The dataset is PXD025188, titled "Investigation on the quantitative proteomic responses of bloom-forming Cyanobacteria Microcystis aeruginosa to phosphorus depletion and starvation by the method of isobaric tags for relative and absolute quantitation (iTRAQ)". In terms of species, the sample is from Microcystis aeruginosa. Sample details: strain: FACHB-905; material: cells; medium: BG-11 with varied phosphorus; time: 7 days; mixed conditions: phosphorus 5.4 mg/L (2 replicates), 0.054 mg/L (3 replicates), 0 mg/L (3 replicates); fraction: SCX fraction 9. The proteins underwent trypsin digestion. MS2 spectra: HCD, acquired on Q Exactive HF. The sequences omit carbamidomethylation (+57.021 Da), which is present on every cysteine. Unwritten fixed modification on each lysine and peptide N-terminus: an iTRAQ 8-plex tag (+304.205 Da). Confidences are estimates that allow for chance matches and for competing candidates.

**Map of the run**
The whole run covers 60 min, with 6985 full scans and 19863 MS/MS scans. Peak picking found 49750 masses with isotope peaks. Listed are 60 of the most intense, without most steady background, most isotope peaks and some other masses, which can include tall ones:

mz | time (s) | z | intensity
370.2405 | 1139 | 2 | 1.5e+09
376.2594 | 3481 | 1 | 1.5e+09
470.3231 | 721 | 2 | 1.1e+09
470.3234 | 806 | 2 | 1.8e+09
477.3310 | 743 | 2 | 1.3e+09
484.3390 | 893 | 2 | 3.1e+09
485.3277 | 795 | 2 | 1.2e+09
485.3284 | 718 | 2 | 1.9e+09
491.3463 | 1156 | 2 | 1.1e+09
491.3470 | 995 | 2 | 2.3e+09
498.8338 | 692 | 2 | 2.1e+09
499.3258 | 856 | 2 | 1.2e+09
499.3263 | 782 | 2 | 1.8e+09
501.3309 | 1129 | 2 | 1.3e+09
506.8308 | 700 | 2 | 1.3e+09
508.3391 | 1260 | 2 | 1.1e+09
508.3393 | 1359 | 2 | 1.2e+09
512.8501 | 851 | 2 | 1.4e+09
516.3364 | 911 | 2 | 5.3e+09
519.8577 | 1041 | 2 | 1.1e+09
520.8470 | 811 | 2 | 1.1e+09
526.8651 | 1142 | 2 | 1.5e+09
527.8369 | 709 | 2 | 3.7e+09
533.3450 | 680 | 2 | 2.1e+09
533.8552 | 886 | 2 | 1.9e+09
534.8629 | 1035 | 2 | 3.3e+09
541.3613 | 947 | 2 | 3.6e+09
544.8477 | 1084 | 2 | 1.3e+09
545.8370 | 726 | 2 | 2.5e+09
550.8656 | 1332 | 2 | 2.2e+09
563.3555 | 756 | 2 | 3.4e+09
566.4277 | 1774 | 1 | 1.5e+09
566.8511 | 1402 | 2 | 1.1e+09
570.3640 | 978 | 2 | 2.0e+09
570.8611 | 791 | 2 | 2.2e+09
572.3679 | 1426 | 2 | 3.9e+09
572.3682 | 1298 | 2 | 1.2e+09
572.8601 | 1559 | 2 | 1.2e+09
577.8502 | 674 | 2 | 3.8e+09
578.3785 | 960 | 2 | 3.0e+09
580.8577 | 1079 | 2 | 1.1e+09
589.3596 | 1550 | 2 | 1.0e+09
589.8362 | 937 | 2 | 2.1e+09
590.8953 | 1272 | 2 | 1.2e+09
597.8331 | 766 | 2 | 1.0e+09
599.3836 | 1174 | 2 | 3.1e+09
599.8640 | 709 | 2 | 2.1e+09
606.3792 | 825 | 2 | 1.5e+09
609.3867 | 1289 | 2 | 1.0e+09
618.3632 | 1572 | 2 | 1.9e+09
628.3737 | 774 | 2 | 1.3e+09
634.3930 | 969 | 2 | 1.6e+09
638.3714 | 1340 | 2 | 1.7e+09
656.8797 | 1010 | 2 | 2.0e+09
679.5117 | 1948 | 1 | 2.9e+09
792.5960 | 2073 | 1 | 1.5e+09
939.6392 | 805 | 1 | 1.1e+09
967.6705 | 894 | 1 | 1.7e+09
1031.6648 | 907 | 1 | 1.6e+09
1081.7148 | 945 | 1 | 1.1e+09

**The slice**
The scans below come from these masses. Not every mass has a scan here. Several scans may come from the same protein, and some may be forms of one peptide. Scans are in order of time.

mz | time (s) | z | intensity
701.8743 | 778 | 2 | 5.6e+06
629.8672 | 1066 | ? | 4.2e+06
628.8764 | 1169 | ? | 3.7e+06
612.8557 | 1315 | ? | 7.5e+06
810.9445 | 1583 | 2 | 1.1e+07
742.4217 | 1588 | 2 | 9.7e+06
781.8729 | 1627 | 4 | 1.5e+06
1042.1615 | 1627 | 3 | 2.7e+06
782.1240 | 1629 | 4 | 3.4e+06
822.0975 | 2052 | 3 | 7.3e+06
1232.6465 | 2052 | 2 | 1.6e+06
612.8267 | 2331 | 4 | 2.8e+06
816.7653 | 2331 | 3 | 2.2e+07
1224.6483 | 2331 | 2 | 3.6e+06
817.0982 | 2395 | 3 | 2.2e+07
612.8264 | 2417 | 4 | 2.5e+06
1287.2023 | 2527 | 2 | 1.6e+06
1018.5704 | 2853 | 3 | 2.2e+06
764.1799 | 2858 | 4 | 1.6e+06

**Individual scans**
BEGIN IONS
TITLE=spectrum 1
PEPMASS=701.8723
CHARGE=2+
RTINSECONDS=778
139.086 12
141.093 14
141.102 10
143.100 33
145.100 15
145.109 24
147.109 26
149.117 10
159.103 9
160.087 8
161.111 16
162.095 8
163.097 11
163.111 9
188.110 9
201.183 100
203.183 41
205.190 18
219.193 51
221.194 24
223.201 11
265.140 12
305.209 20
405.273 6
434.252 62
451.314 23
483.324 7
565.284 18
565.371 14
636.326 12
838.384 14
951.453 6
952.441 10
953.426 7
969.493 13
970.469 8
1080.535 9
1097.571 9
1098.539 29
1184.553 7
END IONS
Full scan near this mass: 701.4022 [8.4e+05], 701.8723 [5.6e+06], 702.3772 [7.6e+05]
Assigned peaks: y1 at 451.314; y6 at 969.493; b1 at 434.252; b2 at 565.284; b3 at 636.326; b5 at 838.384; b6 at 952.441; whole tag at 305.209
Putative peptide: EMASDNK (confidence 90%)
Source protein: Chaperone protein DnaK (dnaK, B0JV83)

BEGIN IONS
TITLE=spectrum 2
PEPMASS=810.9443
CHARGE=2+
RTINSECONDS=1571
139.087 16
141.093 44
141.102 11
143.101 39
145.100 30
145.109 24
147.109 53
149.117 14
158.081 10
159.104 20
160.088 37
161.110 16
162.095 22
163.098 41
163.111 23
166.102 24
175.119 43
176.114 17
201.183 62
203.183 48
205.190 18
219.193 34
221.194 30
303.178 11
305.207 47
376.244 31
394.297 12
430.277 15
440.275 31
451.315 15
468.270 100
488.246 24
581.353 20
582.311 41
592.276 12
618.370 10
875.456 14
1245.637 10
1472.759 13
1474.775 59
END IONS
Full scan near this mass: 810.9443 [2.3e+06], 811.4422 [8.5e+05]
Assigned peaks: y1 at 175.119; y4 at 430.277; y9 at 875.456; y12 at 1245.637; b1 at 376.244
Putative peptide: ALQESAASELAAR (confidence 90%)
Source protein: ATP synthase gamma chain (atpG, B0JWV2)

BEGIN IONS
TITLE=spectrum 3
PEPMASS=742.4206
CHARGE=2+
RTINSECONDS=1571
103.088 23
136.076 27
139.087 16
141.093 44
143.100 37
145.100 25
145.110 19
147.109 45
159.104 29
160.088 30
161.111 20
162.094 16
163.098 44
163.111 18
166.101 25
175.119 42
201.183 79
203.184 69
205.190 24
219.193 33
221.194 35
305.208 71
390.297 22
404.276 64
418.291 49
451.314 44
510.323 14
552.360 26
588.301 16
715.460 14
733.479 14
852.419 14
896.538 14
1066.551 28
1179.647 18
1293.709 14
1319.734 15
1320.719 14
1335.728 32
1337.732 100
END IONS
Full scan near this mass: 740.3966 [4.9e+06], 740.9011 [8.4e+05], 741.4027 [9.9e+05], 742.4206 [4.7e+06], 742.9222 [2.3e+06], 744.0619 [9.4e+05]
Assigned peaks: y1 at 175.119; y8 at 852.419; y10 at 1066.551; b1 at 418.291; b4 at 733.479; b5 at 896.538; b4-H2O at 715.460; a1 at 390.297; imm Y at 136.076
Putative peptide: LTITYPASTGR (confidence 99%)
Source protein: Peroxiredoxin (MAE_36510, B0JNP3)

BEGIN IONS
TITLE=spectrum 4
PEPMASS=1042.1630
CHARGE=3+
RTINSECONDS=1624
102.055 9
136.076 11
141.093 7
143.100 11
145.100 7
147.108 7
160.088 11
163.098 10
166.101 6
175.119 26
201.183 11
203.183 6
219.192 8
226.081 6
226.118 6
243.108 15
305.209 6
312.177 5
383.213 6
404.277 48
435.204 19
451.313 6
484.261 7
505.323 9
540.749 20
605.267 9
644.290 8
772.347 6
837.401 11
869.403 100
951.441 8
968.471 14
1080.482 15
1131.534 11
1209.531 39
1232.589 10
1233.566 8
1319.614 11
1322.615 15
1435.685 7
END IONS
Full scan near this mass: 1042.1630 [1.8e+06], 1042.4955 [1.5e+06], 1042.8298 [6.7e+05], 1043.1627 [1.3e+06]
Assigned peaks: y1 at 175.119; y2 at 312.177; y3 at 383.213; y4 at 484.261; y5 at 644.290; y6 at 772.347; y7 at 869.403; y7++ at 435.204; y8 at 968.471; y9 at 1131.534; y10 at 1232.589; y11 at 1319.614; b1 at 404.277; b2 at 505.323; b5 at 837.401; b6 at 951.441; b7 at 1080.482; b8 at 1209.531; b9 at 1322.615; b10 at 1435.685; internal-PQ at 226.118; internal-NQ at 243.108; imm E at 102.055; imm Y at 136.076; whole tag at 305.209
Putative peptide: VTCGDNEEILGANQSTYVPQCTAHR (confidence 99%)
Source protein: Mannose-6-phosphate isomerase type II C-terminal domain-containing protein (MAE_49020, B0JVY1)

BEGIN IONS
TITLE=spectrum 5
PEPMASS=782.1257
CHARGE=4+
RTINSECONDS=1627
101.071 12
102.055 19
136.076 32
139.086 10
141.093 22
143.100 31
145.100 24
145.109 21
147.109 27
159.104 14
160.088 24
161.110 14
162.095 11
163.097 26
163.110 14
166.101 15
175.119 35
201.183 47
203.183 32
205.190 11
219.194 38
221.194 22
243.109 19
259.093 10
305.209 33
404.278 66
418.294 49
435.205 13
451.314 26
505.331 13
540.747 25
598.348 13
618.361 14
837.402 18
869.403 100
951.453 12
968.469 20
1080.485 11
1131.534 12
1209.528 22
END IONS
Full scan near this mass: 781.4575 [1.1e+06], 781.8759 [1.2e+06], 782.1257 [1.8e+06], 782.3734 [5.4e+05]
Assigned peaks: y1 at 175.119; y4+++ at 162.095; y7 at 869.403; y7++ at 435.205; y8 at 968.469; y9 at 1131.534; b1 at 404.278; b2 at 505.331; b5 at 837.402; b6 at 951.453; b7 at 1080.485; b8 at 1209.528; internal-GAN at 243.109; imm Q at 101.071; imm E at 102.055; imm Y at 136.076
Putative peptide: VTCGDNEEILGANQSTYVPQCTAHR via the M+1 peak (confidence 85%)
Source protein: Mannose-6-phosphate isomerase type II C-terminal domain-containing protein (MAE_49020, B0JVY1)

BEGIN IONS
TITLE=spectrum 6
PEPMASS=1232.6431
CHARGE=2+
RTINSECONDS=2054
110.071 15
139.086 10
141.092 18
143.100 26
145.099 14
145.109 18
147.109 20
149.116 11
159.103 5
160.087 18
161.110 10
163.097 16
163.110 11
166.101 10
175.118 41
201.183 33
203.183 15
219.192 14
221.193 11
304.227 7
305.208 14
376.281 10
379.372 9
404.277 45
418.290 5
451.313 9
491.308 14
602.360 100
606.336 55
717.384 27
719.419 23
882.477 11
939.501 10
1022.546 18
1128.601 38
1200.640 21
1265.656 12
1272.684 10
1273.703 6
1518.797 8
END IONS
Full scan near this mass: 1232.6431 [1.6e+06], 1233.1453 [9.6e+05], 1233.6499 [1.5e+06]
Assigned peaks: y1 at 175.118; y5 at 602.360; y6 at 717.384; y10 at 1128.601; y11 at 1265.656; b1 at 404.277; b2 at 491.308; b3 at 606.336; b4 at 719.419; b5 at 882.477; b6 at 939.501; y14-CH4SO at 1518.797; b9-CH4SO at 1272.684; a1 at 376.281; prec-CH4SO++ at 1200.640; imm H at 110.071; whole tag at 305.208
Putative peptide: VSDLYGM(ox)IHPNSLN(deam)NLTVR (confidence 98%)
Source protein: Peroxiredoxin (MAE_36510, B0JNP3)

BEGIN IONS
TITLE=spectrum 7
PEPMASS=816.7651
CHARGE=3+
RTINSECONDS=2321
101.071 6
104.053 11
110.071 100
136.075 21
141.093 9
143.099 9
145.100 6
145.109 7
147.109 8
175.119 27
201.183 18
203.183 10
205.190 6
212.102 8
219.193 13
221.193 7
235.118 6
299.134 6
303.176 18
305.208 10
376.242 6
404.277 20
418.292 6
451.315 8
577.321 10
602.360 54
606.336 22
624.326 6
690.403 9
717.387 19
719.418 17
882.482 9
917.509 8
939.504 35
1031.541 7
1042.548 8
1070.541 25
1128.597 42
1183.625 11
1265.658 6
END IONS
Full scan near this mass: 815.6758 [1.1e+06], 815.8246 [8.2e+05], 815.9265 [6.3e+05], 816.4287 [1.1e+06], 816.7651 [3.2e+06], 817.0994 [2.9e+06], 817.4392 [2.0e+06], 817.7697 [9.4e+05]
Against scan 6, this peptide measures about 16.00 Da lighter. The peaks in common include that scan's b4, b5, b6, y1, y5, y6, y10 and y11.
Assigned peaks: y1 at 175.119; y5 at 602.360; y6 at 717.387; y8 at 917.509; y9 at 1031.541; y10 at 1128.597; y11 at 1265.658; b1 at 404.277; b3 at 606.336; b4 at 719.418; b5 at 882.482; b6 at 939.504; b7 at 1070.541; b8 at 1183.625; y11-H2O++ at 624.326; a7 at 1042.548; internal-PN at 212.102; internal-HP at 235.118; internal-PNS at 299.134; imm M at 104.053; imm H at 110.071; imm Y at 136.075
Putative peptide: VSDLYGMIHPNSLN(deam)NLTVR (confidence 95%)
Source protein: Peroxiredoxin (MAE_36510, B0JNP3)

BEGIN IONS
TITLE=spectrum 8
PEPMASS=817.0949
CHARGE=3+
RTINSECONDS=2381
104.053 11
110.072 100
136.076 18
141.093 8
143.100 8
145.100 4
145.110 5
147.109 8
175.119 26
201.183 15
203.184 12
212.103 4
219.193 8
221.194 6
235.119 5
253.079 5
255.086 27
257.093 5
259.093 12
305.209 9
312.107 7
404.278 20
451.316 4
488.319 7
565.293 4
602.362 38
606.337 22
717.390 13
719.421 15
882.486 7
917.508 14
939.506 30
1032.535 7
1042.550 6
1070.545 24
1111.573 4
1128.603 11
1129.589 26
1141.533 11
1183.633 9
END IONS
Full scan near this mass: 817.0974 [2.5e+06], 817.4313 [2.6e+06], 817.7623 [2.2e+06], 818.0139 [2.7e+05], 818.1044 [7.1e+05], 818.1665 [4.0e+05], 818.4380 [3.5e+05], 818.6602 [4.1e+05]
Relative to scan 7, this peptide measures about 0.99 Da heavier. Recurring here: that scan's b5, b6, b7, b8, y1, y5, y6 and y8. Shifted by that mass: that scan's y9 to 1032.535, y10 to 1129.589.
Assigned peaks: y1 at 175.119; y4 at 488.319; y5 at 602.362; y6 at 717.390; y8 at 917.508; y9 at 1032.535; y10 at 1129.589; y10++ at 565.293; b1 at 404.278; b3 at 606.337; b4 at 719.421; b5 at 882.486; b6 at 939.506; b7 at 1070.545; b8 at 1183.633; y10-H2O at 1111.573; a7 at 1042.550; internal-HP at 235.119; imm M at 104.053; imm H at 110.072; imm Y at 136.076
Putative peptide: VSDLYGMIHPN(deam)SLN(deam)NLTVR (confidence 95%)
Source protein: Peroxiredoxin (MAE_36510, B0JNP3)

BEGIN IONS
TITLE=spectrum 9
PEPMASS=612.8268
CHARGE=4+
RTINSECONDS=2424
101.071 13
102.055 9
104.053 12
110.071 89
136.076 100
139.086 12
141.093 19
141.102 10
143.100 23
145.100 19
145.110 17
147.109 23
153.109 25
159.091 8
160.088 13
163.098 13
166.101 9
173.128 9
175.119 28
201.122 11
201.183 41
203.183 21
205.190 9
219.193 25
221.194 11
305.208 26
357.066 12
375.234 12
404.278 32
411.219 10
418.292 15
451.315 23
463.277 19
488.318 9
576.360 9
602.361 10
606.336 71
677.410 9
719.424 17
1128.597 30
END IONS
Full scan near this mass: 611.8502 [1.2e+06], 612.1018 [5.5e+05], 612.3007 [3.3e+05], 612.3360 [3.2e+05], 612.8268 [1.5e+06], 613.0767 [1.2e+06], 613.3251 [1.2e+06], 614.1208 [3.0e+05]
Same neutral mass as scan 7, in a different charge state, but 2 min later. Recurring here: that scan's b1, b3, b4, y1, y5 and y10.
Assigned peaks: y1 at 175.119; y3 at 375.234; y4 at 488.318; y5 at 602.361; y10 at 1128.597; b1 at 404.278; b3 at 606.336; b4 at 719.424; internal-SL-CO at 173.128; internal-SL at 201.122; imm M at 104.053; imm H at 110.071; imm Y at 136.076
Putative peptide: VSDLYGMIHPNSLN(deam)NLTVR (confidence 55%); alternatively VSDLYGMIHPN(deam)SLNNLTVR (confidence 25%)
Too few site-determining ions to place the modification firmly.
Source protein: Peroxiredoxin (MAE_36510, B0JNP3), if the peptide is right

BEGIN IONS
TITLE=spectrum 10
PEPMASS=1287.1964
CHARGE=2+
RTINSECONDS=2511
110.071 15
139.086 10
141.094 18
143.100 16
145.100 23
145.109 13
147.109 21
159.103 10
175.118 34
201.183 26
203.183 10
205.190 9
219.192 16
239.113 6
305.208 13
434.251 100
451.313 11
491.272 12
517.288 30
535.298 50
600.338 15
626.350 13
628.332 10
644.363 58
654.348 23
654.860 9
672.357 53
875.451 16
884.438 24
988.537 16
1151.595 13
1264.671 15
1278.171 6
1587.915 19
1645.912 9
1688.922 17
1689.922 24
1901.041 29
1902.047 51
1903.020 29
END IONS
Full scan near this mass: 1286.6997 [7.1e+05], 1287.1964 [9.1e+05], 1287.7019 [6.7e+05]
Assigned peaks: y1 at 175.118; y6 at 644.363; y9 at 875.451; y10 at 988.537; y11 at 1151.595; y12 at 1264.671; y15 at 1587.915; y16 at 1688.922; y18 at 1901.041; b1 at 434.251; b2 at 535.298; b3 at 672.357; b5 at 884.438; y6-H2O at 626.350; b2-H2O at 517.288; b3-H2O at 654.348; prec-NH3++ at 1278.171; internal-TH at 239.113; imm H at 110.071; whole tag at 305.208; y16 isotope at 1689.922; y18 isotope at 1902.047
Putative peptide: ETHPDTPLILYISGSAGVLER via the M+1 peak (confidence 99%)
Source protein: Uroporphyrinogen decarboxylase (hemE, B0JL12)

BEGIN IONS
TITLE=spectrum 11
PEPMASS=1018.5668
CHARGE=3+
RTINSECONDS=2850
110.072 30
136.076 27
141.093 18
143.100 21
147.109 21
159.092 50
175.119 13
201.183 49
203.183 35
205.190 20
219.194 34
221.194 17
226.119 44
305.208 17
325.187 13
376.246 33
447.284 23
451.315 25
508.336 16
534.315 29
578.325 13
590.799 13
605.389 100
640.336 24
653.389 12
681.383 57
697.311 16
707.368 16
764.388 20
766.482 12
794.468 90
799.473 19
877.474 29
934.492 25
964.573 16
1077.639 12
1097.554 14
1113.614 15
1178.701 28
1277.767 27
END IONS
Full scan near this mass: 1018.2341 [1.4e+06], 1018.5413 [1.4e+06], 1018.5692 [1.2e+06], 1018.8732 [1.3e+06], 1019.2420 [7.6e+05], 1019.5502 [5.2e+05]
Assigned peaks: y1 at 175.119; y5 at 964.573; y6 at 1077.639; y7 at 1178.701; y8 at 1277.767; b3 at 534.315; b4 at 681.383; b5 at 794.468; a4 at 653.389; internal-PQV at 325.187; internal-PQVQED at 697.311; imm W at 159.092
Putative peptide: TGAFLPQVQEDWVVTIEQ(deam)VKR via the M+1 peak (confidence 85%)
Source protein: Thiosulfate sulfurtransferase (MAE_59020, B0JJ16)

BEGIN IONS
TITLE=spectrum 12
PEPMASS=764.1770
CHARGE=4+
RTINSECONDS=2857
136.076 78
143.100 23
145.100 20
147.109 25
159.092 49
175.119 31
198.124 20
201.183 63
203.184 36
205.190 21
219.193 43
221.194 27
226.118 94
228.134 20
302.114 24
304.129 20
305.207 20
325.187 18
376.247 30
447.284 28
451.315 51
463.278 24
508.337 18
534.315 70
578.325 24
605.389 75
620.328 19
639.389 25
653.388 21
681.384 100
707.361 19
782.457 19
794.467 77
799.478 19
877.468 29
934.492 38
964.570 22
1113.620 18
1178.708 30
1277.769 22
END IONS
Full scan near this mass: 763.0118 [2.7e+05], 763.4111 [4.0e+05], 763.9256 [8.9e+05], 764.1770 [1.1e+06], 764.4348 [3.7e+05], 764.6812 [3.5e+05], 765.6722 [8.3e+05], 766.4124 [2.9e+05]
Assigned peaks: y1 at 175.119; y5 at 964.570; y7 at 1178.708; y8 at 1277.769; y8++ at 639.389; b2 at 463.278; b3 at 534.315; b4 at 681.384; b5 at 794.467; a4 at 653.388; internal-PQV at 325.187; imm W at 159.092
Putative peptide: TGAFLPQVQEDWVVTIEQ(deam)VKR via the M+1 peak (confidence 85%)
Source protein: Thiosulfate sulfurtransferase (MAE_59020, B0JJ16)

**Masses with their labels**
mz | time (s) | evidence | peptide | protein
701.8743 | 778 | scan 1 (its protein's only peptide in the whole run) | EMASDNK | dnaK (rests on one peptide)
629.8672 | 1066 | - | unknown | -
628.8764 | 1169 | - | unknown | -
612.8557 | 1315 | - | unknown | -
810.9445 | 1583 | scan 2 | ALQESAASELAAR | atpG
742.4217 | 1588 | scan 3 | LTITYPASTGR | Peroxiredoxin (B0JNP3)
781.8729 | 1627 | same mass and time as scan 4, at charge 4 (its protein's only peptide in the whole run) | VTCGDNEEILGANQSTYVPQCTAHR | Mannose-6-phosphate isomerase type II C-terminal domain-containing protein (B0JVY1) (rests on one peptide)
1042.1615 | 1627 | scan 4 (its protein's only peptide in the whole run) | VTCGDNEEILGANQSTYVPQCTAHR | Mannose-6-phosphate isomerase type II C-terminal domain-containing protein (B0JVY1) (rests on one peptide)
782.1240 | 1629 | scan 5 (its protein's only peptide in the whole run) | VTCGDNEEILGANQSTYVPQCTAHR via the M+1 peak | Mannose-6-phosphate isomerase type II C-terminal domain-containing protein (B0JVY1) (rests on one peptide)
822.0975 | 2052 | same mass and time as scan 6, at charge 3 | VSDLYGM(ox)IHPNSLN(deam)NLTVR | Peroxiredoxin (B0JNP3)
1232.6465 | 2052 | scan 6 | VSDLYGM(ox)IHPNSLN(deam)NLTVR | Peroxiredoxin (B0JNP3)
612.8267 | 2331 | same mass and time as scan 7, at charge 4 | VSDLYGMIHPNSLN(deam)NLTVR | Peroxiredoxin (B0JNP3)
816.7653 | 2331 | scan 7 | VSDLYGMIHPNSLN(deam)NLTVR | Peroxiredoxin (B0JNP3)
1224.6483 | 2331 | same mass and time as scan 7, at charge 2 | VSDLYGMIHPNSLN(deam)NLTVR | Peroxiredoxin (B0JNP3)
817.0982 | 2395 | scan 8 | VSDLYGMIHPN(deam)SLN(deam)NLTVR | Peroxiredoxin (B0JNP3)
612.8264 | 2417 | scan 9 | VSDLYGMIHPNSLN(deam)NLTVR (uncertain) | Peroxiredoxin (B0JNP3), if the peptide is right
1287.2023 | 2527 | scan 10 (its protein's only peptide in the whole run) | ETHPDTPLILYISGSAGVLER via the M+1 peak | hemE (rests on one peptide)
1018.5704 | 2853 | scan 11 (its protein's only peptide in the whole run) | TGAFLPQVQEDWVVTIEQ(deam)VKR via the M+1 peak | Thiosulfate sulfurtransferase (B0JJ16) (rests on one peptide)
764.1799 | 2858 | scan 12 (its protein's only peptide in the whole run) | TGAFLPQVQEDWVVTIEQ(deam)VKR via the M+1 peak | Thiosulfate sulfurtransferase (B0JJ16) (rests on one peptide)

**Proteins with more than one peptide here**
- Scans 3, 6, 7 and 8: 2 peptides of Peroxiredoxin (MAE_36510, B0JNP3). These scans cover residues 104-122 and 135-145 of its 211 residues. Scan 9 may belong here too.